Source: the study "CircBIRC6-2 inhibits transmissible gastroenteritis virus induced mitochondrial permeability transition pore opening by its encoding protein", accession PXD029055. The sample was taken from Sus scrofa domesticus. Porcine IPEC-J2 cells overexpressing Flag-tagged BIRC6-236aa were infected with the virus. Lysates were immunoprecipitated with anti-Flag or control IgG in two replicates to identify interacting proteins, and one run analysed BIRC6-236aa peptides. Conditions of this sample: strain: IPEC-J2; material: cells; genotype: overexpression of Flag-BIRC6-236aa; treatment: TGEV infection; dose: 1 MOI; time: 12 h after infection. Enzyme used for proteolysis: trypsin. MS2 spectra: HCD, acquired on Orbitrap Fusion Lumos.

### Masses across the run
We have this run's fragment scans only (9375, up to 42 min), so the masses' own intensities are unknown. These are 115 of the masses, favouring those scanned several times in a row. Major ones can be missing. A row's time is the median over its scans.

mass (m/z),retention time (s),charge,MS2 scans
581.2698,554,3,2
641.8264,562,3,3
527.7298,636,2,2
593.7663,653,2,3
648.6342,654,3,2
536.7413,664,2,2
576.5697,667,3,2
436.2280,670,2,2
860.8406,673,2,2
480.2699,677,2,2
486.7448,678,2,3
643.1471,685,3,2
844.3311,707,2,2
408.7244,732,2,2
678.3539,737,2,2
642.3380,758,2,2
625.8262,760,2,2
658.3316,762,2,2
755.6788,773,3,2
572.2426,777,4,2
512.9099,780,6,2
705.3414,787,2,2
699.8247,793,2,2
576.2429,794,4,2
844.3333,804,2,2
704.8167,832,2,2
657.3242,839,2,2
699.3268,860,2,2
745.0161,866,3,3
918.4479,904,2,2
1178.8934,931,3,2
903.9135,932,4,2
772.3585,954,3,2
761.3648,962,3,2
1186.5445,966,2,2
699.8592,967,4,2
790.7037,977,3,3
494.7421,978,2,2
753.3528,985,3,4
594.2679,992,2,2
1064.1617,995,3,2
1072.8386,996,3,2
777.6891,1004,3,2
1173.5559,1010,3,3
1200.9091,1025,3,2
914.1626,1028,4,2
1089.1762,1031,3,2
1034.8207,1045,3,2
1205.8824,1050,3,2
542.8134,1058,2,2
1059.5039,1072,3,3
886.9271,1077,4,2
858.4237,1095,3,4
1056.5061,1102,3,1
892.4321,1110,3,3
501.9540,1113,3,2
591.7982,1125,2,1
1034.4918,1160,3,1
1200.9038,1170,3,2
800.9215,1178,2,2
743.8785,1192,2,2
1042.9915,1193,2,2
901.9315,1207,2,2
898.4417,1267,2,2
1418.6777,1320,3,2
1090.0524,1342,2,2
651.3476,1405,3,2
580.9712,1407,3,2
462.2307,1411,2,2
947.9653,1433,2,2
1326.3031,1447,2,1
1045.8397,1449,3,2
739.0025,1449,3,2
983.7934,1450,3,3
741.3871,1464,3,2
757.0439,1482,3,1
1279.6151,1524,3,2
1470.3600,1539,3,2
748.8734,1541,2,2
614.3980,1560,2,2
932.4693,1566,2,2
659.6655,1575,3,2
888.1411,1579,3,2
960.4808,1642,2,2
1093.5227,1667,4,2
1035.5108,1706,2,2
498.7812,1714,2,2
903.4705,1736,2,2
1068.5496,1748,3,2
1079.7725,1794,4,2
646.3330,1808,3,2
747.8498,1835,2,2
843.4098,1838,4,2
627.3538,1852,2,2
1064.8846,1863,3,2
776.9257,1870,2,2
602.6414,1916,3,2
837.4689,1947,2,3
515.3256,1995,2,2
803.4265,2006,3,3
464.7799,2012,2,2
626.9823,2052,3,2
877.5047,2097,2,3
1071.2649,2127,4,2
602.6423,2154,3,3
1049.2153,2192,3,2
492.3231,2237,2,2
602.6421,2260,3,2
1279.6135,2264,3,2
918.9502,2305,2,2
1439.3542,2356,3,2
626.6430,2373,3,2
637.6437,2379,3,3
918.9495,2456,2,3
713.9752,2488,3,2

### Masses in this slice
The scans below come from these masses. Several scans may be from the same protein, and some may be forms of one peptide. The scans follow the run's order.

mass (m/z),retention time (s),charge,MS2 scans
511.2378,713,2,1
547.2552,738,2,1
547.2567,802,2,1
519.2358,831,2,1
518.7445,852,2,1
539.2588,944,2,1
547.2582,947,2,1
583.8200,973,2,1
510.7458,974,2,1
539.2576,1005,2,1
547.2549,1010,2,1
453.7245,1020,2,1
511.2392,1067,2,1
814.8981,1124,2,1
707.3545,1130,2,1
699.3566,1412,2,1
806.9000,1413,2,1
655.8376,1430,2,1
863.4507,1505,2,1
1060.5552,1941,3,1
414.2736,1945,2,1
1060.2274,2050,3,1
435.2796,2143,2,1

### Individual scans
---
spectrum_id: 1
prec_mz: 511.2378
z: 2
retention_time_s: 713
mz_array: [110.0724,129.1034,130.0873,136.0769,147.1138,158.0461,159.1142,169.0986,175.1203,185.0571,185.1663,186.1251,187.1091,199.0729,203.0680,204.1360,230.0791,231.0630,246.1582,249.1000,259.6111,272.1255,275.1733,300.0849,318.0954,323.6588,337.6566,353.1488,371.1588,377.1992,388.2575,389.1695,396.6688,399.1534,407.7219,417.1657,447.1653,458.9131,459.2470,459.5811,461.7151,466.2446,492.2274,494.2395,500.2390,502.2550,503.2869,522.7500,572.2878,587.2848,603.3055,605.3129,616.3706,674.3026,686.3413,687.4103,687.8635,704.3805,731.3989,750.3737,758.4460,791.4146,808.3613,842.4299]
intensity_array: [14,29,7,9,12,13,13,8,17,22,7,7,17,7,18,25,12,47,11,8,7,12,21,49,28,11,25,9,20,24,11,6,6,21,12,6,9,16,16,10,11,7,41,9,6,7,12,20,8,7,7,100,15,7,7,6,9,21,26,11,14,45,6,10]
Peaks accounted for: 175.12 (y1 +R); 246.16 (y2 +A); 377.20 (y3 +M); 492.23 (y4 +D); 605.31 (y5 +L); 704.38 (y6 +V); 791.41 (y7 +S); 231.06 (b2 +N[+0.9840]D); 318.10 (b3 +S); 417.17 (b4 +V); 300.08 (b3-H2O); 399.15 (b4-H2O); 203.07 (a2); 389.17 (a4); 159.11 (internal SV-CO); 169.10 (internal SV-H2O); 187.11 (internal SV)
First choice: N[+0.9840]DSVLDMAR (high)
Protein: Dual E2 ubiquitin-conjugating enzyme/E3 ubiquitin-protein ligase BIRC6 (A0A4X1TAP8)

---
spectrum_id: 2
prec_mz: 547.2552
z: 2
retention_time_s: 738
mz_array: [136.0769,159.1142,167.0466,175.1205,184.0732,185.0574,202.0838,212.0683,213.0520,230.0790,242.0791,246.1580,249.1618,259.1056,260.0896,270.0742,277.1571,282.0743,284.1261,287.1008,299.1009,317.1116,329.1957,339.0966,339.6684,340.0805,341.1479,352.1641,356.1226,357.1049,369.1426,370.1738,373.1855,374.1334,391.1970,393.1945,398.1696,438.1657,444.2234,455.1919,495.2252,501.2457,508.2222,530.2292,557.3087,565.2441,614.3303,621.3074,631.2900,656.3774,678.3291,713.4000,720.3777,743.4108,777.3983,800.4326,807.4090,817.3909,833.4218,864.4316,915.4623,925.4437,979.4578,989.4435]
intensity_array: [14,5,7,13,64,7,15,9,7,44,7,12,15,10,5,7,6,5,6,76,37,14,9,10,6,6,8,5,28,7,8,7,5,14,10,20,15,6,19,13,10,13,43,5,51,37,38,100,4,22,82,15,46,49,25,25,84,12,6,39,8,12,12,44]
Peaks accounted for: 175.12 (y1 +R); 246.16 (y2 +A); 393.19 (y3 +M[+15.9949]); 508.22 (y4 +D); 621.31 (y5 +L); 720.38 (y6 +V); 807.41 (y7 +S); 979.46 (y8 +D[+57.0215]); 287.10 (b2 +ND[+57.0215]); 374.13 (b3 +S); 329.20 (y3-CH4SO); 444.22 (y4-CH4SO); 557.31 (y5-CH4SO); 656.38 (y6-CH4SO); 743.41 (y7-CH4SO); 915.46 (y8-CH4SO); 270.07 (b2-NH3); 356.12 (b3-H2O); 357.10 (b3-NH3); 455.19 (b4-H2O); 259.11 (a2)
First choice: ND[+57.0215]SVLDM[+15.9949]AR (very low); else NDSVLD[+57.0215]M[+15.9949]AR (very low); else [+57.0215]-NDSVLDM[+15.9949]AR (very low)
Positional isomers that this scan does not fully resolve.
Protein: Dual E2 ubiquitin-conjugating enzyme/E3 ubiquitin-protein ligase BIRC6 (A0A4X1TAP8), if the peptide is right

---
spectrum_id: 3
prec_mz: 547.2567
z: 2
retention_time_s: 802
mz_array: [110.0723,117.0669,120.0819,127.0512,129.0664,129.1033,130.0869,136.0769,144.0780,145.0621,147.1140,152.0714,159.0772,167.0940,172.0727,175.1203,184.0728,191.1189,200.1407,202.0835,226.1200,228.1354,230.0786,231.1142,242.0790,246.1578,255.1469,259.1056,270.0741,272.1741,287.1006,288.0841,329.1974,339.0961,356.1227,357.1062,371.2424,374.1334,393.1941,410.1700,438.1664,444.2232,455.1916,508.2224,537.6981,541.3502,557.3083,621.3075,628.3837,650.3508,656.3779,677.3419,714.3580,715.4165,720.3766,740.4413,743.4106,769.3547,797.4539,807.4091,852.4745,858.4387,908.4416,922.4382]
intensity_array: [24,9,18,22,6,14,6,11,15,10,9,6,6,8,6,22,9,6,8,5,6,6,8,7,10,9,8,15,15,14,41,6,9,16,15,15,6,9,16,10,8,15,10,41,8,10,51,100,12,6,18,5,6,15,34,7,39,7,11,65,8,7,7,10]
Peaks accounted for: 175.12 (y1 +R); 246.16 (y2 +A); 393.19 (y3 +M[+15.9949]); 508.22 (y4 +D); 621.31 (y5 +L); 720.38 (y6 +V); 807.41 (y7 +S); 922.44 (y8 +D); 172.07 (b1 +[+57.0215]-N); 287.10 (b2 +D); 374.13 (b3 +S); 329.20 (y3-CH4SO); 444.22 (y4-CH4SO); 557.31 (y5-CH4SO); 656.38 (y6-CH4SO); 743.41 (y7-CH4SO); 858.44 (y8-CH4SO); 270.07 (b2-NH3); 356.12 (b3-H2O); 357.11 (b3-NH3); 455.19 (b4-H2O); 144.08 (a1); 259.11 (a2)
First choice: [+57.0215]-NDSVLDM[+15.9949]AR (fairly high)
Protein: Dual E2 ubiquitin-conjugating enzyme/E3 ubiquitin-protein ligase BIRC6 (A0A4X1TAP8)

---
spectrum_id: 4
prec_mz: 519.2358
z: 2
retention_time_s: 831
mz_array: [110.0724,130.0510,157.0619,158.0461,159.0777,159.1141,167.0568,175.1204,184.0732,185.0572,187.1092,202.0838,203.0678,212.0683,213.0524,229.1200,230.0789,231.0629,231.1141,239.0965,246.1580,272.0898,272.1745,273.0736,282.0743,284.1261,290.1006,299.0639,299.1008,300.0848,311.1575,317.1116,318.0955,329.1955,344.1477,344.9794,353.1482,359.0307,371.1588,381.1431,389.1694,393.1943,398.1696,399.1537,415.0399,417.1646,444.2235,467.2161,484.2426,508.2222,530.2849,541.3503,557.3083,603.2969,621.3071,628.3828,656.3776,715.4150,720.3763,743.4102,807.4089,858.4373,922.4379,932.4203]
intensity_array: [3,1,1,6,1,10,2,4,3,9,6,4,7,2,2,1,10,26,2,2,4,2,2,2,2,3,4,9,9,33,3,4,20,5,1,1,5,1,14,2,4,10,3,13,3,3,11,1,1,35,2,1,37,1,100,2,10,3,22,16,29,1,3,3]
Compared with scan 1, the neutral mass is about 16.00 Da heavier. Recurring here: scan 1's b2, b3, b4, y1 and y2. Moved by the same mass: scan 1's y3 to 393.19, y4 to 508.22, y5 to 621.31, y6 to 720.38, y7 to 807.41.
Peaks accounted for: 175.12 (y1 +R); 246.16 (y2 +A); 393.19 (y3 +M[+15.9949]); 508.22 (y4 +D); 621.31 (y5 +L); 311.16 (y5(2+)); 720.38 (y6 +V); 807.41 (y7 +S); 922.44 (y8 +D); 231.06 (b2 +N[+0.9840]D); 318.10 (b3 +S); 417.16 (b4 +V); 329.20 (y3-CH4SO); 444.22 (y4-CH4SO); 557.31 (y5-CH4SO); 603.30 (y5-H2O); 656.38 (y6-CH4SO); 743.41 (y7-CH4SO); 858.44 (y8-CH4SO); 213.05 (b2-H2O); 300.08 (b3-H2O); 399.15 (b4-H2O); 203.07 (a2); 290.10 (a3); 389.17 (a4); 159.11 (internal SV-CO); 187.11 (internal SV); 229.12 (internal LD)
First choice: N[+0.9840]DSVLDM[+15.9949]AR (high)
Protein: Dual E2 ubiquitin-conjugating enzyme/E3 ubiquitin-protein ligase BIRC6 (A0A4X1TAP8)

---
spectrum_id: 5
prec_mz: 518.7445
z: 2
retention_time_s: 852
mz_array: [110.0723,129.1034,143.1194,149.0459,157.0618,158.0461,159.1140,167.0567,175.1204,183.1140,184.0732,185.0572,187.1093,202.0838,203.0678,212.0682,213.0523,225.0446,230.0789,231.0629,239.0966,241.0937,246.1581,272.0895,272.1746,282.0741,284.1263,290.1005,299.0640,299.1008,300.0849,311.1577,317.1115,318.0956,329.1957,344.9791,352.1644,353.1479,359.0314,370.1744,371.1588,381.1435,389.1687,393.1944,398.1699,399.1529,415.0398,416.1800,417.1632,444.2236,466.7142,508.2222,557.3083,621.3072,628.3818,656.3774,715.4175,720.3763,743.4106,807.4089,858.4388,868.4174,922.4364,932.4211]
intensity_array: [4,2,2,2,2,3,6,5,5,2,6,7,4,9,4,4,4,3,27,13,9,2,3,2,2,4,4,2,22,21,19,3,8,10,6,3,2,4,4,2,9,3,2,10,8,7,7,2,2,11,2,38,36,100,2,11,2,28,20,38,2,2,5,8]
Against scan 3, the neutral mass is about 57.02 Da lighter. The peaks in common include that scan's y1, y2, y3, y4, y5, y6, y7 and y8. Shifted by that mass: that scan's b2 to 230.08, b3 to 317.11.
Peaks accounted for: 175.12 (y1 +R); 246.16 (y2 +A); 393.19 (y3 +M[+15.9949]); 508.22 (y4 +D); 621.31 (y5 +L); 311.16 (y5(2+)); 720.38 (y6 +V); 807.41 (y7 +S); 922.44 (y8 +D); 230.08 (b2 +ND); 317.11 (b3 +S); 416.18 (b4 +V); 329.20 (y3-CH4SO); 444.22 (y4-CH4SO); 557.31 (y5-CH4SO); 656.38 (y6-CH4SO); 743.41 (y7-CH4SO); 858.44 (y8-CH4SO); 212.07 (b2-H2O); 213.05 (b2-NH3); 299.10 (b3-H2O); 300.08 (b3-NH3); 398.17 (b4-H2O); 399.15 (b4-NH3); 202.08 (a2); 159.11 (internal SV-CO); 185.06 (internal DS-H2O); 187.11 (internal SV); 203.07 (internal DS)
First choice: NDSVLDM[+15.9949]AR (high)
Protein: Dual E2 ubiquitin-conjugating enzyme/E3 ubiquitin-protein ligase BIRC6 (A0A4X1TAP8)

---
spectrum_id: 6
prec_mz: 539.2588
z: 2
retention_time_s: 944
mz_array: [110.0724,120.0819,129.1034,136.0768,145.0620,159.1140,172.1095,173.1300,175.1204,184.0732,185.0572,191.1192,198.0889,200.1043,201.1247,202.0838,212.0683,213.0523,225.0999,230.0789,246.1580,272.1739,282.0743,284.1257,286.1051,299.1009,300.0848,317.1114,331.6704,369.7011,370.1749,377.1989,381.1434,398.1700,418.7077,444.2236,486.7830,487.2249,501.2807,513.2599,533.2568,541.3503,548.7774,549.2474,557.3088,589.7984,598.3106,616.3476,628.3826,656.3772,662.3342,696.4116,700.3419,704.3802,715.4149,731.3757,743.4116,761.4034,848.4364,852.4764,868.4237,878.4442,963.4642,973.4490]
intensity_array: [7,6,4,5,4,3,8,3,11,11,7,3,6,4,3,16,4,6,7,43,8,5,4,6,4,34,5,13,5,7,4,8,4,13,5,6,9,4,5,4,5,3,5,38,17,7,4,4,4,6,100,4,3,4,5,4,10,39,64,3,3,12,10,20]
Relative to scan 3, this peptide measures about 16.00 Da lighter. Shared peaks include scan 3's y1 and y2. Moved by the same mass: that scan's y3 to 377.20.
Peaks accounted for: 175.12 (y1 +R); 246.16 (y2 +A); 377.20 (y3 +M); 549.25 (y4 +D[+57.0215]); 662.33 (y5 +L); 331.67 (y5(2+)); 761.40 (y6 +V); 848.44 (y7 +S); 963.46 (y8 +D); 230.08 (b2 +ND); 317.11 (b3 +S); 212.07 (b2-H2O); 213.05 (b2-NH3); 299.10 (b3-H2O); 300.08 (b3-NH3); 398.17 (b4-H2O); 202.08 (a2)
First choice: NDSVLD[+57.0215]MAR (medium)
Protein: Dual E2 ubiquitin-conjugating enzyme/E3 ubiquitin-protein ligase BIRC6 (A0A4X1TAP8), if the peptide is right

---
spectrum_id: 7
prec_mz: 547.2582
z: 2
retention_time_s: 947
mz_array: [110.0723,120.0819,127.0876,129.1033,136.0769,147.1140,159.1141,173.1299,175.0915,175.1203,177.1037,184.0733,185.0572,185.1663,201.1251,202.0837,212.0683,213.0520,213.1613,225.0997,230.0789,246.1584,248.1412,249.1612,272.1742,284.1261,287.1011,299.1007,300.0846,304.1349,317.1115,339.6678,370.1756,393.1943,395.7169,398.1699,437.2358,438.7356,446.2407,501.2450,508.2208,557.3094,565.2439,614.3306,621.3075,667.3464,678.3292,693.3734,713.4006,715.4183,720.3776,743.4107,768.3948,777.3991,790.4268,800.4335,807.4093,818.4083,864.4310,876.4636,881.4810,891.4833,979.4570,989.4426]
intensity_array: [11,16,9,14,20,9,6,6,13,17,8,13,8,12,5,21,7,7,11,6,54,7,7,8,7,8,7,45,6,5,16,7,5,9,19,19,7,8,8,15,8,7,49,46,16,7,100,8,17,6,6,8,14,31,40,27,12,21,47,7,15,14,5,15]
The same precursor as scan 3, but 2 min later. A modification may sit on another residue here, which would move the fragments between the two sites. The peaks in common include scan 3's y1, y2 and y3.
Peaks accounted for: 175.12 (y1 +R); 246.16 (y2 +A); 393.19 (y3 +M[+15.9949]); 565.24 (y4 +D[+57.0215]); 678.33 (y5 +L); 339.67 (y5(2+)); 777.40 (y6 +V); 864.43 (y7 +S); 979.46 (y8 +D); 230.08 (b2 +ND); 317.11 (b3 +S); 501.25 (y4-CH4SO); 614.33 (y5-CH4SO); 713.40 (y6-CH4SO); 800.43 (y7-CH4SO); 212.07 (b2-H2O); 213.05 (b2-NH3); 299.10 (b3-H2O); 300.08 (b3-NH3); 398.17 (b4-H2O); 202.08 (a2); 185.17 (internal VL-CO); 213.16 (internal VL)
First choice: NDSVLD[+57.0215]M[+15.9949]AR (medium)
Protein: Dual E2 ubiquitin-conjugating enzyme/E3 ubiquitin-protein ligase BIRC6 (A0A4X1TAP8), if the peptide is right

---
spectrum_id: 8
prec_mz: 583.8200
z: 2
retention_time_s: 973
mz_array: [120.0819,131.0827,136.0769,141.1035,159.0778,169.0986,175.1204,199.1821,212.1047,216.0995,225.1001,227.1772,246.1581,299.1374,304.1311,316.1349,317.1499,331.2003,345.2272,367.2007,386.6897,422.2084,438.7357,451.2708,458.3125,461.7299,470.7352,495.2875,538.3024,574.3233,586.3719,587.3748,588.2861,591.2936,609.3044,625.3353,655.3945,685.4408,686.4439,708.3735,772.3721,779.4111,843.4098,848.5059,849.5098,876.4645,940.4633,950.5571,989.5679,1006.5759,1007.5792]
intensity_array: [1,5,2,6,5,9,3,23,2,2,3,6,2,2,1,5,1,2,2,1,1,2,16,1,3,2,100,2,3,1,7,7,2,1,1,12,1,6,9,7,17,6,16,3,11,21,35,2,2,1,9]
Peaks accounted for: 175.12 (y1 +R); 451.27 (y3 +YL); 538.30 (y4 +S); 625.34 (y5 +S); 772.37 (y6 +M[+15.9949]); 386.69 (y6(2+)); 843.41 (y7 +A); 422.21 (y7(2+)); 940.46 (y8 +P); 470.74 (y8(2+)); 227.18 (b2 +LI); 708.37 (y6-CH4SO); 779.41 (y7-CH4SO); 876.46 (y8-CH4SO); 438.74 (y8-CH4SO(2+)); 461.73 (y8-H2O(2+)); 199.18 (a2); 141.10 (internal PA-CO); 169.10 (internal PA); 316.13 (internal PAM[+15.9949]); 136.08 (immonium Y)
First choice: LIPAM[+15.9949]SSYLR (high)
Protein: Dual E2 ubiquitin-conjugating enzyme/E3 ubiquitin-protein ligase BIRC6 (A0A4X1TAP8)

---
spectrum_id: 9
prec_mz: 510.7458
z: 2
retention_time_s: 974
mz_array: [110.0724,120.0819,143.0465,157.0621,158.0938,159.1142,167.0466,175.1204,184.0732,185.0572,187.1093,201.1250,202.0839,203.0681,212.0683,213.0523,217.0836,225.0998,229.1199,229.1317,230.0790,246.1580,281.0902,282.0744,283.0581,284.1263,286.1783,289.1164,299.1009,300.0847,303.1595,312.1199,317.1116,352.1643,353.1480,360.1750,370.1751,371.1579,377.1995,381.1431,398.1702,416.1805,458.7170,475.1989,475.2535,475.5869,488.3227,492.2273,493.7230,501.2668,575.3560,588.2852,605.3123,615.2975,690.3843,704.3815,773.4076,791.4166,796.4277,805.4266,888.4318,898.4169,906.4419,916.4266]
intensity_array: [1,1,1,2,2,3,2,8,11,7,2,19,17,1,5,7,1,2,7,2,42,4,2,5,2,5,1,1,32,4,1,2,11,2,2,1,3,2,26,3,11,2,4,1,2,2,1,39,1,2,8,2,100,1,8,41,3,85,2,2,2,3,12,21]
Compared with scan 1, this peptide measures about 0.98 Da lighter. The peaks in common include that scan's y1, y2, y3, y4, y5, y6 and y7. Shifted by that mass: scan 1's b2 to 230.08, b3 to 317.11, b4 to 416.18.
Peaks accounted for: 175.12 (y1 +R); 246.16 (y2 +A); 377.20 (y3 +M); 492.23 (y4 +D); 605.31 (y5 +L); 303.16 (y5(2+)); 704.38 (y6 +V); 791.42 (y7 +S); 906.44 (y8 +D); 230.08 (b2 +ND); 317.11 (b3 +S); 416.18 (b4 +V); 158.09 (y1-NH3); 229.13 (y2-NH3); 360.18 (y3-NH3); 475.20 (y4-NH3); 588.29 (y5-NH3); 773.41 (y7-H2O); 888.43 (y8-H2O); 212.07 (b2-H2O); 213.05 (b2-NH3); 299.10 (b3-H2O); 300.08 (b3-NH3); 398.17 (b4-H2O); 202.08 (a2); 289.12 (a3); 159.11 (internal SV-CO); 185.06 (internal DS-H2O); 187.11 (internal SV); 201.13 (internal LD-CO); 203.07 (internal DS); 229.12 (internal LD)
First choice: NDSVLDMAR (high)
Protein: Dual E2 ubiquitin-conjugating enzyme/E3 ubiquitin-protein ligase BIRC6 (A0A4X1TAP8)

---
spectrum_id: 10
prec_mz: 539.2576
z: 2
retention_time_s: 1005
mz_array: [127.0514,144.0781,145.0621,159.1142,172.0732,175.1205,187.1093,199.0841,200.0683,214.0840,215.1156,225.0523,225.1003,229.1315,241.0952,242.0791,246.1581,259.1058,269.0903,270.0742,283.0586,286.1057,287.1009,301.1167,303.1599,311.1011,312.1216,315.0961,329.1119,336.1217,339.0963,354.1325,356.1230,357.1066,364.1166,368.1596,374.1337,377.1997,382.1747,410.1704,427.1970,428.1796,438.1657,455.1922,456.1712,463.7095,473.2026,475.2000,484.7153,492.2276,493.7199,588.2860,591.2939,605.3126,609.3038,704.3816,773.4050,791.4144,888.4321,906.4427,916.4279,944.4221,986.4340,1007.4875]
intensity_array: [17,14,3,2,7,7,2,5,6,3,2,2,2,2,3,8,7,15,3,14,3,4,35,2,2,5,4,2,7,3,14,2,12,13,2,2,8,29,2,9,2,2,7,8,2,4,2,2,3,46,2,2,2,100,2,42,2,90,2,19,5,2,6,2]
Against scan 9, the neutral mass is about 57.02 Da heavier. Shared peaks include scan 9's y2, y3, y4, y5, y5(2+), y6, y7 and y8. Shifted by that mass: that scan's b2 to 287.10, b3 to 374.13, b4 to 473.20.
Peaks accounted for: 175.12 (y1 +R); 246.16 (y2 +A); 377.20 (y3 +M); 492.23 (y4 +D); 605.31 (y5 +L); 303.16 (y5(2+)); 704.38 (y6 +V); 791.41 (y7 +S); 906.44 (y8 +D); 172.07 (b1 +[+57.0215]-N); 287.10 (b2 +D); 374.13 (b3 +S); 473.20 (b4 +V); 229.13 (y2-NH3); 475.20 (y4-NH3); 588.29 (y5-NH3); 773.41 (y7-H2O); 888.43 (y8-H2O); 269.09 (b2-H2O); 270.07 (b2-NH3); 356.12 (b3-H2O); 357.11 (b3-NH3); 455.19 (b4-H2O); 456.17 (b4-NH3); 144.08 (a1); 259.11 (a2); 159.11 (internal SV-CO); 187.11 (internal SV)
First choice: [+57.0215]-NDSVLDMAR (fairly high)
Protein: Dual E2 ubiquitin-conjugating enzyme/E3 ubiquitin-protein ligase BIRC6 (A0A4X1TAP8)

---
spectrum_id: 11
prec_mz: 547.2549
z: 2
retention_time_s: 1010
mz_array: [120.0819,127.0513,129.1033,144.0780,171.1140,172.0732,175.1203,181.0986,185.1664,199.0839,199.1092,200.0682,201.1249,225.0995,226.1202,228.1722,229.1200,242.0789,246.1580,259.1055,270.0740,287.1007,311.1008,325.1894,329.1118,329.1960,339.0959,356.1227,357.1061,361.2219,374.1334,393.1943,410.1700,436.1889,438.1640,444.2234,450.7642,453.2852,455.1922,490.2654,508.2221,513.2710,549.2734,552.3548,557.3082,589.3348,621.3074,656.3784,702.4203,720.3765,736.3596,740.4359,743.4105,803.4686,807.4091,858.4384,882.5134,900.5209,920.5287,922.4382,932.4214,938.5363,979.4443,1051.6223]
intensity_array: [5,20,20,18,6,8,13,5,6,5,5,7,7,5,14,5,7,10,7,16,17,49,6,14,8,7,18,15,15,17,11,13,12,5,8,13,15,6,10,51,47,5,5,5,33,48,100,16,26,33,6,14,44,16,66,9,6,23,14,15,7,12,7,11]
The same precursor as scan 3, but 3 min later. Recurring here: scan 3's y1, y2, y3, y4, y5, y6, y7 and y8.
Peaks accounted for: 175.12 (y1 +R); 246.16 (y2 +A); 393.19 (y3 +M[+15.9949]); 508.22 (y4 +D); 621.31 (y5 +L); 720.38 (y6 +V); 807.41 (y7 +S); 922.44 (y8 +D); 172.07 (b1 +[+57.0215]-N); 287.10 (b2 +D); 374.13 (b3 +S); 329.20 (y3-CH4SO); 444.22 (y4-CH4SO); 557.31 (y5-CH4SO); 656.38 (y6-CH4SO); 743.41 (y7-CH4SO); 858.44 (y8-CH4SO); 270.07 (b2-NH3); 356.12 (b3-H2O); 357.11 (b3-NH3); 455.19 (b4-H2O); 144.08 (a1); 259.11 (a2); 201.12 (internal LD-CO); 229.12 (internal LD)
First choice: [+57.0215]-NDSVLDM[+15.9949]AR (fairly high)
Protein: Dual E2 ubiquitin-conjugating enzyme/E3 ubiquitin-protein ligase BIRC6 (A0A4X1TAP8)

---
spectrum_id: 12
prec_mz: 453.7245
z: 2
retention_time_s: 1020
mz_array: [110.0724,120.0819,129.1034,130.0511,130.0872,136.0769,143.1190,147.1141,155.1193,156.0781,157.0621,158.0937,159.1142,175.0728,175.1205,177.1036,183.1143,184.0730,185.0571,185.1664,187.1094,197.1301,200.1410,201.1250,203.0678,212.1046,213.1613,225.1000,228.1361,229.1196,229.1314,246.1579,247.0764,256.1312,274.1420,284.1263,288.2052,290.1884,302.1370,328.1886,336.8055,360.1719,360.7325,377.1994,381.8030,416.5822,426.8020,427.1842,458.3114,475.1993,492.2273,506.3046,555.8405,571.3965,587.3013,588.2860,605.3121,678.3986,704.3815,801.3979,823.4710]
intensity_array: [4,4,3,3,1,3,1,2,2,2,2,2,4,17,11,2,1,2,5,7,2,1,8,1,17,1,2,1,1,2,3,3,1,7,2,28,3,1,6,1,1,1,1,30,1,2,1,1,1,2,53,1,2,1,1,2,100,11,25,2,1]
Compared with scan 9, the neutral mass is about 114.04 Da lighter. Recurring here: scan 9's y1, y2, y3, y4, y5 and y6. Moved by the same mass: that scan's b3 to 203.07 (b2 here), b4 to 302.14 (b3 here).
Peaks accounted for: 175.12 (y1 +R); 246.16 (y2 +A); 377.20 (y3 +M); 492.23 (y4 +D); 605.31 (y5 +L); 704.38 (y6 +V); 203.07 (b2 +DS); 302.14 (b3 +V); 158.09 (y1-NH3); 229.13 (y2-NH3); 360.17 (y3-NH3); 475.20 (y4-NH3); 587.30 (y5-H2O); 588.29 (y5-NH3); 185.06 (b2-H2O); 284.13 (b3-H2O); 175.07 (a2); 274.14 (a3); 159.11 (internal SV-CO); 185.17 (internal VL-CO); 187.11 (internal SV); 201.13 (internal LD-CO); 213.16 (internal VL); 229.12 (internal LD); 247.08 (internal DM); 328.19 (internal VLD)
First choice: DSVLDMAR (high)
Protein: Dual E2 ubiquitin-conjugating enzyme/E3 ubiquitin-protein ligase BIRC6 (A0A4X1TAP8)

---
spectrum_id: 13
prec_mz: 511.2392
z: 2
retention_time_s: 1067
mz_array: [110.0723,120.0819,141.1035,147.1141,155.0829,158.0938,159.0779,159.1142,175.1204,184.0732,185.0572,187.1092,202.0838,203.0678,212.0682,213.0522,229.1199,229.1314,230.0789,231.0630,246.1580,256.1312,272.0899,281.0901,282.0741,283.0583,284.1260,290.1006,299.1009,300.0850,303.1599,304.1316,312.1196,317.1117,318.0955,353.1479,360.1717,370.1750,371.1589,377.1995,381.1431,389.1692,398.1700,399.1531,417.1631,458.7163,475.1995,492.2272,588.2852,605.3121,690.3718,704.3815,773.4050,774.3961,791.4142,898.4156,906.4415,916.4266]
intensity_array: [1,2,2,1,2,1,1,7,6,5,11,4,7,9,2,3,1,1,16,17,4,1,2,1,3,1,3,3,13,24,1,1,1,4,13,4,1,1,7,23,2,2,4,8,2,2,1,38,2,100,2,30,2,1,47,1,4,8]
The same precursor as scan 1, but 6 min later. Recurring here: scan 1's b4, y1, y2, y3, y4, y5, y6 and y7.
Peaks accounted for: 175.12 (y1 +R); 246.16 (y2 +A); 377.20 (y3 +M); 492.23 (y4 +D); 605.31 (y5 +L); 303.16 (y5(2+)); 704.38 (y6 +V); 791.41 (y7 +S); 906.44 (y8 +D); 231.06 (b2 +N[+0.9840]D); 318.10 (b3 +S); 417.16 (b4 +V); 158.09 (y1-NH3); 229.13 (y2-NH3); 360.17 (y3-NH3); 475.20 (y4-NH3); 588.29 (y5-NH3); 773.41 (y7-H2O); 213.05 (b2-H2O); 300.09 (b3-H2O); 399.15 (b4-H2O); 203.07 (a2); 290.10 (a3); 389.17 (a4); 159.11 (internal SV-CO); 187.11 (internal SV); 229.12 (internal LD)
First choice: N[+0.9840]DSVLDMAR (fairly high); else NDSVLDMAR picked at isotope +1 (very low)
Either deamidation, or the instrument picked a heavier isotope.
Protein: Dual E2 ubiquitin-conjugating enzyme/E3 ubiquitin-protein ligase BIRC6 (A0A4X1TAP8)

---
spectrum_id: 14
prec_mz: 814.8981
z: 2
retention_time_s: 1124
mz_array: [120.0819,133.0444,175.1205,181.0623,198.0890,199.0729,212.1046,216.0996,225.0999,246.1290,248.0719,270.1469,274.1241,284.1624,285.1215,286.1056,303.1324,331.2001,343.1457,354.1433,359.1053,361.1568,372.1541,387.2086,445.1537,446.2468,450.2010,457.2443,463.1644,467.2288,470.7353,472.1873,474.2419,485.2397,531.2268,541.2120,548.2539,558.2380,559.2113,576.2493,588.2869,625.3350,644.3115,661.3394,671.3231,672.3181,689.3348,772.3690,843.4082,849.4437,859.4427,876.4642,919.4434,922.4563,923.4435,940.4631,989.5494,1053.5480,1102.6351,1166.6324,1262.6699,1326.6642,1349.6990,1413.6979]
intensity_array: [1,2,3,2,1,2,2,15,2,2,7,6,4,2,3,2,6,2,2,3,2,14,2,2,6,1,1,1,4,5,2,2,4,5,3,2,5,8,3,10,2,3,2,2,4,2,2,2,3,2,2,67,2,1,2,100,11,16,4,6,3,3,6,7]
Relative to scan 8, this peptide measures about 462.16 Da heavier. The peaks in common include scan 8's y1, y5, y6, y7, y8 and y8(2+). Moved by the same mass: that scan's b2 to 689.33 (b6 here).
Peaks accounted for: 175.12 (y1 +R); 625.34 (y5); 772.37 (y6 +M[+15.9949]); 843.41 (y7 +A); 940.46 (y8 +P); 470.74 (y8(2+)); 1053.55 (y9 +I); 1166.63 (y10 +L); 1326.66 (y11 +C[+57.0215]); 1413.70 (y12 +S); 216.10 (b2 +SQ); 303.13 (b3 +S); 463.16 (b4 +C[+57.0215]); 576.25 (b5 +L); 689.33 (b6 +I); 876.46 (y8-CH4SO); 922.46 (y8-H2O); 923.44 (y8-NH3); 989.55 (y9-CH4SO); 1102.64 (y10-CH4SO); 1262.67 (y11-CH4SO); 1349.70 (y12-CH4SO); 198.09 (b2-H2O); 199.07 (b2-NH3); 285.12 (b3-H2O); 286.11 (b3-NH3); 445.15 (b4-H2O); 558.24 (b5-H2O); 671.32 (b6-H2O); 548.25 (a5); 661.34 (a6); 246.13 (internal C[+57.0215]L-CO); 248.07 (internal SC[+57.0215]); 274.12 (internal C[+57.0215]L); 343.15 (internal SC[+57.0215]L-H2O); 361.16 (internal SC[+57.0215]L); 387.21 (internal C[+57.0215]LI); 474.24 (internal SC[+57.0215]LI); 133.04 (immonium C(cam))
First choice: SQSC[+57.0215]LIPAM[+15.9949]SSYLR (high)
Protein: Dual E2 ubiquitin-conjugating enzyme/E3 ubiquitin-protein ligase BIRC6 (A0A4X1TAP8)

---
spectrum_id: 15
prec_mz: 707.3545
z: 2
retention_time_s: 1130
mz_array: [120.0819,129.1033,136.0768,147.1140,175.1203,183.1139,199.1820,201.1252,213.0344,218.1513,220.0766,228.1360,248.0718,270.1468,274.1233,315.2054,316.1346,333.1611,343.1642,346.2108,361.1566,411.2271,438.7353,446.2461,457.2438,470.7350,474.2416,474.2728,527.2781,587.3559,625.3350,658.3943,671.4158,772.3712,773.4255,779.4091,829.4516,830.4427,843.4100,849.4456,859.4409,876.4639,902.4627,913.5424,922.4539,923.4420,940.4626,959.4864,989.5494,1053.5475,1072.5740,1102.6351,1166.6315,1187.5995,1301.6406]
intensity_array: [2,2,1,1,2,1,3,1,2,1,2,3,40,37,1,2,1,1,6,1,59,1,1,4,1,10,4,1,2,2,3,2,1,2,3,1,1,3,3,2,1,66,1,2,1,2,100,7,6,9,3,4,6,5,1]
Against scan 14, the neutral mass is about 215.09 Da lighter. Recurring here: scan 14's y1, y5, y6, y7, y8, y8(2+), y9 and y10. Moved by the same mass: scan 14's b4 to 248.07 (b2 here), b5 to 361.16 (b3 here), b6 to 474.24 (b4 here).
Peaks accounted for: 175.12 (y1 +R); 625.34 (y5); 772.37 (y6 +M[+15.9949]); 843.41 (y7 +A); 940.46 (y8 +P); 470.74 (y8(2+)); 1053.55 (y9 +I); 527.28 (y9(2+)); 1166.63 (y10 +L); 248.07 (b2 +SC[+57.0215]); 361.16 (b3 +L); 474.24 (b4 +I); 779.41 (y7-CH4SO); 876.46 (y8-CH4SO); 922.45 (y8-H2O); 923.44 (y8-NH3); 438.74 (y8-CH4SO(2+)); 989.55 (y9-CH4SO); 1102.64 (y10-CH4SO); 220.08 (a2); 333.16 (a3); 446.25 (a4); 274.12 (internal C[+57.0215]L); 316.13 (internal PAM[+15.9949]); 136.08 (immonium Y)
First choice: SC[+57.0215]LIPAM[+15.9949]SSYLR (high)
Protein: Dual E2 ubiquitin-conjugating enzyme/E3 ubiquitin-protein ligase BIRC6 (A0A4X1TAP8)

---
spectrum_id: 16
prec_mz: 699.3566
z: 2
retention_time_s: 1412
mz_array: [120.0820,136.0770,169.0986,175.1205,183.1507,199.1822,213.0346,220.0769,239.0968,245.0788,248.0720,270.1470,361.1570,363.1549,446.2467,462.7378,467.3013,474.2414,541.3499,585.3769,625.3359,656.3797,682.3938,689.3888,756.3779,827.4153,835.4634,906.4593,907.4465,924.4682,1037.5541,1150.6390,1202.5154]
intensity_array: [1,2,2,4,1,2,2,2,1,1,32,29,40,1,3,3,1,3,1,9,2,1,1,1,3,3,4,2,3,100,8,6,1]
Against scan 15, the neutral mass is about 16.00 Da lighter. Shared peaks include scan 15's b2, b3, b4, y1 and y5. Moved by the same mass, divided by the ion's charge: scan 15's y6 to 756.38, y7 to 827.42, y8 to 924.47, y8(2+) to 462.74, y9 to 1037.55.
Peaks accounted for: 175.12 (y1 +R); 625.34 (y5); 756.38 (y6 +M); 827.42 (y7 +A); 924.47 (y8 +P); 462.74 (y8(2+)); 1037.55 (y9 +I); 1150.64 (y10 +L); 248.07 (b2 +SC[+57.0215]); 361.16 (b3 +L); 474.24 (b4 +I); 906.46 (y8-H2O); 907.45 (y8-NH3); 220.08 (a2); 446.25 (a4); 169.10 (internal PA); 136.08 (immonium Y)
First choice: SC[+57.0215]LIPAMSSYLR (high)
Protein: Dual E2 ubiquitin-conjugating enzyme/E3 ubiquitin-protein ligase BIRC6 (A0A4X1TAP8)

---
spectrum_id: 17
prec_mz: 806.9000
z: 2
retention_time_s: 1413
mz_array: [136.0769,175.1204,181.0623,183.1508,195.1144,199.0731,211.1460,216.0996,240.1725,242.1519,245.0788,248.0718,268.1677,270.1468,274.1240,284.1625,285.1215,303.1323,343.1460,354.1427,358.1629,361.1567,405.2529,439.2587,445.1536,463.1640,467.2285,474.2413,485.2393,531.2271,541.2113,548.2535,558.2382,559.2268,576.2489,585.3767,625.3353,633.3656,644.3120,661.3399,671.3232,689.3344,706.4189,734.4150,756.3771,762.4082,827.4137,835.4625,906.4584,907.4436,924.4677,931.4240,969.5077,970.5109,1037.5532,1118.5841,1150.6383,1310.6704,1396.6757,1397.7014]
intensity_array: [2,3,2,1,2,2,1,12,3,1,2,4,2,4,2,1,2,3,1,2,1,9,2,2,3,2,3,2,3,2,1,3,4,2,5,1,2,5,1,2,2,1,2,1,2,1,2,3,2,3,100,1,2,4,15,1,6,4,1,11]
Relative to scan 14, the neutral mass is about 16.00 Da lighter. The peaks in common include that scan's b2, b3, b4, b5, b6, y1 and y5. Shifted by that mass: scan 14's y6 to 756.38, y7 to 827.41, y8 to 924.47, y9 to 1037.55, y10 to 1150.64.
Peaks accounted for: 175.12 (y1 +R); 625.34 (y5); 756.38 (y6 +M); 827.41 (y7 +A); 924.47 (y8 +P); 1037.55 (y9 +I); 1150.64 (y10 +L); 1310.67 (y11 +C[+57.0215]); 1397.70 (y12 +S); 216.10 (b2 +SQ); 303.13 (b3 +S); 463.16 (b4 +C[+57.0215]); 576.25 (b5 +L); 689.33 (b6 +I); 906.46 (y8-H2O); 907.44 (y8-NH3); 199.07 (b2-NH3); 285.12 (b3-H2O); 445.15 (b4-H2O); 558.24 (b5-H2O); 559.23 (b5-NH3); 671.32 (b6-H2O); 548.25 (a5); 661.34 (a6); 183.15 (internal IP-CO); 211.15 (internal IP); 248.07 (internal SC[+57.0215]); 274.12 (internal C[+57.0215]L); 343.15 (internal SC[+57.0215]L-H2O); 361.16 (internal SC[+57.0215]L); 474.24 (internal SC[+57.0215]LI); 136.08 (immonium Y)
First choice: SQSC[+57.0215]LIPAMSSYLR (high)
Protein: Dual E2 ubiquitin-conjugating enzyme/E3 ubiquitin-protein ligase BIRC6 (A0A4X1TAP8)

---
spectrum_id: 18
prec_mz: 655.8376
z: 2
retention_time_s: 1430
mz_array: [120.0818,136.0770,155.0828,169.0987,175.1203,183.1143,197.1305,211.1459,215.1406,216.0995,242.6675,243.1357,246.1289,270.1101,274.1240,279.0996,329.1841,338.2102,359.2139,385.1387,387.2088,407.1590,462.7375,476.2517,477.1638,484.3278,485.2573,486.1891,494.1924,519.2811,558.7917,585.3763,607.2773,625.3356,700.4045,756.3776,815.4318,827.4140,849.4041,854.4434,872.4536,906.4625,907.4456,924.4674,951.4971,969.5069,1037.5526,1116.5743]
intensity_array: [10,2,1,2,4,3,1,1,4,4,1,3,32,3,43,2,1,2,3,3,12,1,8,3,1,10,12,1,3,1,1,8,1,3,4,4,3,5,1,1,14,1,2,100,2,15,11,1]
Against scan 16, the neutral mass is about 87.04 Da lighter. Shared peaks include that scan's y1, y5, y6, y7, y8, y8(2+) and y9. Moved by the same mass: that scan's b3 to 274.12 (b2 here), b4 to 387.21 (b3 here).
Peaks accounted for: 175.12 (y1 +R); 625.34 (y5); 756.38 (y6 +M); 827.41 (y7 +A); 924.47 (y8 +P); 462.74 (y8(2+)); 1037.55 (y9 +I); 519.28 (y9(2+)); 274.12 (b2 +C[+57.0215]L); 387.21 (b3 +I); 906.46 (y8-H2O); 907.45 (y8-NH3); 246.13 (a2); 359.21 (a3); 169.10 (internal PA); 211.15 (internal IP); 136.08 (immonium Y)
First choice: C[+57.0215]LIPAMSSYLR (high)
Protein: Dual E2 ubiquitin-conjugating enzyme/E3 ubiquitin-protein ligase BIRC6 (A0A4X1TAP8)

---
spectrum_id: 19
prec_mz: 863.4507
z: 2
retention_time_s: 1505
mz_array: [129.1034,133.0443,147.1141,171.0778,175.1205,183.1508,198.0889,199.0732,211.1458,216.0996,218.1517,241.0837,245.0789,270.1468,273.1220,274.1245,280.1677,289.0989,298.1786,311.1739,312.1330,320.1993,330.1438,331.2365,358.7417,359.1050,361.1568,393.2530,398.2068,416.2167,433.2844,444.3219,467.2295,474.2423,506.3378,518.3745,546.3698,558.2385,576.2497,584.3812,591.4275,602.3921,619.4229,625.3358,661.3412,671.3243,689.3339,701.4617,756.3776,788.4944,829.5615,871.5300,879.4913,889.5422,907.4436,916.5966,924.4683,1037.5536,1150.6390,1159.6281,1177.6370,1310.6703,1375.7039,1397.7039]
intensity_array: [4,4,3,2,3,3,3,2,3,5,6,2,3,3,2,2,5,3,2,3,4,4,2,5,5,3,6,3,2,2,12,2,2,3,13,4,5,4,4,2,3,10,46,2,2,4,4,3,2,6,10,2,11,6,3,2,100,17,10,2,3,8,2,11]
Against scan 17, this peptide measures about 113.10 Da heavier. Recurring here: that scan's y1, y5, y6, y8, y9, y10, y11 and y12. Shifted by that mass: that scan's b5 to 689.33 (b6 here).
Peaks accounted for: 175.12 (y1 +R); 625.34 (y5); 756.38 (y6 +M); 924.47 (y8 +PA); 1037.55 (y9 +I); 1150.64 (y10 +L); 1310.67 (y11 +C[+57.0215]); 1397.70 (y12 +S); 416.22 (b4); 576.25 (b5 +C[+57.0215]); 689.33 (b6 +L); 907.44 (y8-NH3); 311.17 (b3-H2O); 398.21 (b4-H2O); 558.24 (b5-H2O); 671.32 (b6-H2O); 661.34 (a6); 183.15 (internal IP-CO); 198.09 (internal SQ-H2O); 211.15 (internal IP); 216.10 (internal SQ); 274.12 (internal C[+57.0215]L); 361.16 (internal SC[+57.0215]L); 474.24 (internal SC[+57.0215]LI); 133.04 (immonium C(cam))
First choice: LSQSC[+57.0215]LIPAMSSYLR (fairly high)
Protein: Dual E2 ubiquitin-conjugating enzyme/E3 ubiquitin-protein ligase BIRC6 (A0A4X1TAP8)

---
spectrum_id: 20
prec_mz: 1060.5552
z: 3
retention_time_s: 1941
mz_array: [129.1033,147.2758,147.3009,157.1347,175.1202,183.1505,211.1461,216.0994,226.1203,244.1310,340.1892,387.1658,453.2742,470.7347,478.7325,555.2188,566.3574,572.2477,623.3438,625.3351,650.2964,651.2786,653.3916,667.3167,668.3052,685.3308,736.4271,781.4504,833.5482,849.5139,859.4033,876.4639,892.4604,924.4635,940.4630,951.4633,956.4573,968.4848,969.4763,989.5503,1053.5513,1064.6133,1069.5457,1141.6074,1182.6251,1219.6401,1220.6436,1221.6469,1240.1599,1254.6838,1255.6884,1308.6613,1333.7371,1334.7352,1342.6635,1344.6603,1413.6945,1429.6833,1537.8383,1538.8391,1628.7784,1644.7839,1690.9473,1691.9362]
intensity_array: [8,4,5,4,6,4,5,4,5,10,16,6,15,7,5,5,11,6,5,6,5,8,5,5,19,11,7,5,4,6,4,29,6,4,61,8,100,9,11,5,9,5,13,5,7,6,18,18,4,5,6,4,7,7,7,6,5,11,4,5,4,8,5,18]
Peaks accounted for: 175.12 (y1 +R); 625.34 (y5); 940.46 (y8 +PAM[+15.9949]); 470.73 (y8(2+)); 1053.55 (y9 +I); 1413.69 (y12 +SC[+57.0215]L); 1628.78 (y14 +SQ); 387.17 (b4); 572.25 (b6 +NA); 685.33 (b7 +L); 968.48 (b10 +PSV); 876.46 (y8-CH4SO); 989.55 (y9-CH4SO); 1308.66 (y11-H2O); 555.22 (b6-NH3); 667.32 (b7-H2O); 668.31 (b7-NH3); 951.46 (b10-NH3)
First choice: GQNSNALPSVLLELLSQSC[+57.0215]LIPAM[+15.9949]SSYLR picked at isotope +2 (fairly high)
Protein: Dual E2 ubiquitin-conjugating enzyme/E3 ubiquitin-protein ligase BIRC6 (A0A4X1TAP8)

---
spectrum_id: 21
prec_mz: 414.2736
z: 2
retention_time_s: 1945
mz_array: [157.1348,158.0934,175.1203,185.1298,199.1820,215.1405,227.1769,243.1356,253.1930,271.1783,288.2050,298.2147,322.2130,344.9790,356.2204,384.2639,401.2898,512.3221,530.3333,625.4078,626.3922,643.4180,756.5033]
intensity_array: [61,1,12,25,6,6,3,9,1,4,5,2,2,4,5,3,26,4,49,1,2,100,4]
Peaks accounted for: 175.12 (y1 +R); 288.21 (y2 +L); 401.29 (y3 +L); 530.33 (y4 +E); 643.42 (y5 +L); 322.21 (y5(2+)); 756.50 (y6 +L); 185.13 (b2 +AL); 298.21 (b3 +L); 158.09 (y1-NH3); 271.18 (y2-NH3); 384.26 (y3-NH3); 512.32 (y4-H2O); 625.41 (y5-H2O); 626.39 (y5-NH3); 157.13 (a2); 199.18 (internal LL-CO); 215.14 (internal LE-CO); 227.18 (internal LL); 243.14 (internal LE); 356.22 (internal LLE)
First choice: ALLELLR (high)
Protein: Dual E2 ubiquitin-conjugating enzyme/E3 ubiquitin-protein ligase BIRC6 (A0A4X1TAP8)

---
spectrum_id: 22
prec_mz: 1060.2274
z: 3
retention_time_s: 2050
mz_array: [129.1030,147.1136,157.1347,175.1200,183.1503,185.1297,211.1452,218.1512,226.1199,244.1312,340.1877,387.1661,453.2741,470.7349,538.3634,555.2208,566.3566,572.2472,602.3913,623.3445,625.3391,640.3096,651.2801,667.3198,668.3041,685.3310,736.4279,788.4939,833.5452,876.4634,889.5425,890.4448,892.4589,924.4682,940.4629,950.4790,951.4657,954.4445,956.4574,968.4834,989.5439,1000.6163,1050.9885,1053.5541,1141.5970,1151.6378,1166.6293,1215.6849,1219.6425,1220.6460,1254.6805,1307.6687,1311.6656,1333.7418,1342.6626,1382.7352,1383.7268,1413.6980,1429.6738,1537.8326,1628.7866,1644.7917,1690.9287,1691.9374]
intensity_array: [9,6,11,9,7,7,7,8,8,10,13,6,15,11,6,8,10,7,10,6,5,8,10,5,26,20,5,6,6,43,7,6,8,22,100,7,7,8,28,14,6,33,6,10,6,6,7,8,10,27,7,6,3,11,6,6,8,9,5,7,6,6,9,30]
Peaks accounted for: 175.12 (y1 +R); 625.34 (y5); 940.46 (y8 +PAM[+15.9949]); 470.73 (y8(2+)); 1053.55 (y9 +I); 1166.63 (y10 +L); 1413.70 (y12 +SC[+57.0215]); 1628.79 (y14 +SQ); 387.17 (b4); 572.25 (b6 +NA); 685.33 (b7 +L); 968.48 (b10 +PSV); 876.46 (y8-CH4SO); 989.54 (y9-CH4SO); 555.22 (b6-NH3); 667.32 (b7-H2O); 668.30 (b7-NH3); 950.48 (b10-H2O); 951.47 (b10-NH3)
First choice: GQNSNALPSVLLELLSQSC[+57.0215]LIPAM[+15.9949]SSYLR picked at isotope +1 (fairly high)
Protein: Dual E2 ubiquitin-conjugating enzyme/E3 ubiquitin-protein ligase BIRC6 (A0A4X1TAP8)

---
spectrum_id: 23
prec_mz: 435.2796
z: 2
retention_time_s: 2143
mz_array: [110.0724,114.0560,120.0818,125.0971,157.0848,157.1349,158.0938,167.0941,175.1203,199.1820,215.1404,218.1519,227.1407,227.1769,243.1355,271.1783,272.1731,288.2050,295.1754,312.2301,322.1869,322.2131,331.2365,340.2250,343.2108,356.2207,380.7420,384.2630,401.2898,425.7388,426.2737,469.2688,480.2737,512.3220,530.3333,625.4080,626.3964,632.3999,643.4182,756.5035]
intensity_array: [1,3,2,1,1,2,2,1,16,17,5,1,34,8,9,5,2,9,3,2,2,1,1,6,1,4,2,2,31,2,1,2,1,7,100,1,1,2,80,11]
Relative to scan 21, this peptide measures about 42.01 Da heavier. Shared peaks include scan 21's y1, y2, y3, y4, y5, y5(2+) and y6. Shifted by that mass: scan 21's b2 to 227.14, b3 to 340.23.
Peaks accounted for: 175.12 (y1 +R); 288.21 (y2 +L); 401.29 (y3 +L); 530.33 (y4 +E); 643.42 (y5 +L); 322.21 (y5(2+)); 756.50 (y6 +L); 114.06 (b1 +[+42.0106]-A); 227.14 (b2 +L); 340.23 (b3 +L); 469.27 (b4 +E); 158.09 (y1-NH3); 271.18 (y2-NH3); 384.26 (y3-NH3); 512.32 (y4-H2O); 625.41 (y5-H2O); 626.40 (y5-NH3); 312.23 (a3); 426.27 (p-H2O(2+)); 199.18 (internal LL-CO); 215.14 (internal LE-CO); 227.18 (internal LL); 243.14 (internal LE); 356.22 (internal LLE)
First choice: [+42.0106]-ALLELLR (high)
Protein: Dual E2 ubiquitin-conjugating enzyme/E3 ubiquitin-protein ligase BIRC6 (A0A4X1TAP8)

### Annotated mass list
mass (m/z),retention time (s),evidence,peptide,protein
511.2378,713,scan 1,N[+0.9840]DSVLDMAR,Dual E2 ubiquitin-conjugating enzyme/E3 ubiquitin-protein ligase BIRC6 (A0A4X1TAP8)
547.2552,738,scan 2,ND[+57.0215]SVLDM[+15.9949]AR (only a guess),"Dual E2 ubiquitin-conjugating enzyme/E3 ubiquitin-protein ligase BIRC6 (A0A4X1TAP8), if the peptide is right"
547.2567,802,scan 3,[+57.0215]-NDSVLDM[+15.9949]AR,Dual E2 ubiquitin-conjugating enzyme/E3 ubiquitin-protein ligase BIRC6 (A0A4X1TAP8)
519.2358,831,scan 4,N[+0.9840]DSVLDM[+15.9949]AR,Dual E2 ubiquitin-conjugating enzyme/E3 ubiquitin-protein ligase BIRC6 (A0A4X1TAP8)
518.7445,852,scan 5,NDSVLDM[+15.9949]AR,Dual E2 ubiquitin-conjugating enzyme/E3 ubiquitin-protein ligase BIRC6 (A0A4X1TAP8)
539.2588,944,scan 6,NDSVLD[+57.0215]MAR (uncertain),"Dual E2 ubiquitin-conjugating enzyme/E3 ubiquitin-protein ligase BIRC6 (A0A4X1TAP8), if the peptide is right"
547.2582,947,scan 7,NDSVLD[+57.0215]M[+15.9949]AR (uncertain),"Dual E2 ubiquitin-conjugating enzyme/E3 ubiquitin-protein ligase BIRC6 (A0A4X1TAP8), if the peptide is right"
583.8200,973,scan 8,LIPAM[+15.9949]SSYLR,Dual E2 ubiquitin-conjugating enzyme/E3 ubiquitin-protein ligase BIRC6 (A0A4X1TAP8)
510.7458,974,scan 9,NDSVLDMAR,Dual E2 ubiquitin-conjugating enzyme/E3 ubiquitin-protein ligase BIRC6 (A0A4X1TAP8)
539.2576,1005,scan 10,[+57.0215]-NDSVLDMAR,Dual E2 ubiquitin-conjugating enzyme/E3 ubiquitin-protein ligase BIRC6 (A0A4X1TAP8)
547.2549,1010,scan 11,[+57.0215]-NDSVLDM[+15.9949]AR,Dual E2 ubiquitin-conjugating enzyme/E3 ubiquitin-protein ligase BIRC6 (A0A4X1TAP8)
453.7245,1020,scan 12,DSVLDMAR,Dual E2 ubiquitin-conjugating enzyme/E3 ubiquitin-protein ligase BIRC6 (A0A4X1TAP8)
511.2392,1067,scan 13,N[+0.9840]DSVLDMAR,Dual E2 ubiquitin-conjugating enzyme/E3 ubiquitin-protein ligase BIRC6 (A0A4X1TAP8)
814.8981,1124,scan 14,SQSC[+57.0215]LIPAM[+15.9949]SSYLR,Dual E2 ubiquitin-conjugating enzyme/E3 ubiquitin-protein ligase BIRC6 (A0A4X1TAP8)
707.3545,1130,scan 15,SC[+57.0215]LIPAM[+15.9949]SSYLR,Dual E2 ubiquitin-conjugating enzyme/E3 ubiquitin-protein ligase BIRC6 (A0A4X1TAP8)
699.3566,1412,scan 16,SC[+57.0215]LIPAMSSYLR,Dual E2 ubiquitin-conjugating enzyme/E3 ubiquitin-protein ligase BIRC6 (A0A4X1TAP8)
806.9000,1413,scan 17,SQSC[+57.0215]LIPAMSSYLR,Dual E2 ubiquitin-conjugating enzyme/E3 ubiquitin-protein ligase BIRC6 (A0A4X1TAP8)
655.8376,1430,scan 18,C[+57.0215]LIPAMSSYLR,Dual E2 ubiquitin-conjugating enzyme/E3 ubiquitin-protein ligase BIRC6 (A0A4X1TAP8)
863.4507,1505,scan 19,LSQSC[+57.0215]LIPAMSSYLR,Dual E2 ubiquitin-conjugating enzyme/E3 ubiquitin-protein ligase BIRC6 (A0A4X1TAP8)
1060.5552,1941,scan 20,GQNSNALPSVLLELLSQSC[+57.0215]LIPAM[+15.9949]SSYLR picked at isotope +2,Dual E2 ubiquitin-conjugating enzyme/E3 ubiquitin-protein ligase BIRC6 (A0A4X1TAP8)
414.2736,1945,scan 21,ALLELLR,Dual E2 ubiquitin-conjugating enzyme/E3 ubiquitin-protein ligase BIRC6 (A0A4X1TAP8)
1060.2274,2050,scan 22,GQNSNALPSVLLELLSQSC[+57.0215]LIPAM[+15.9949]SSYLR picked at isotope +1,Dual E2 ubiquitin-conjugating enzyme/E3 ubiquitin-protein ligase BIRC6 (A0A4X1TAP8)
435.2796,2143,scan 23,[+42.0106]-ALLELLR,Dual E2 ubiquitin-conjugating enzyme/E3 ubiquitin-protein ligase BIRC6 (A0A4X1TAP8)

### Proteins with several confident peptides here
- Scans 1, 3, 4, 5, 8, 9, 10, 11, 12, 13, 14, 15, 16, 17, 18, 19, 20, 21, 22 and 23: 9 peptides of Dual E2 ubiquitin-conjugating enzyme/E3 ubiquitin-protein ligase BIRC6 (A0A4X1TAP8). These scans cover residues 4381-4418 and 4425-4431 of its 4888 residues. Scans 2, 6 and 7 may belong here too.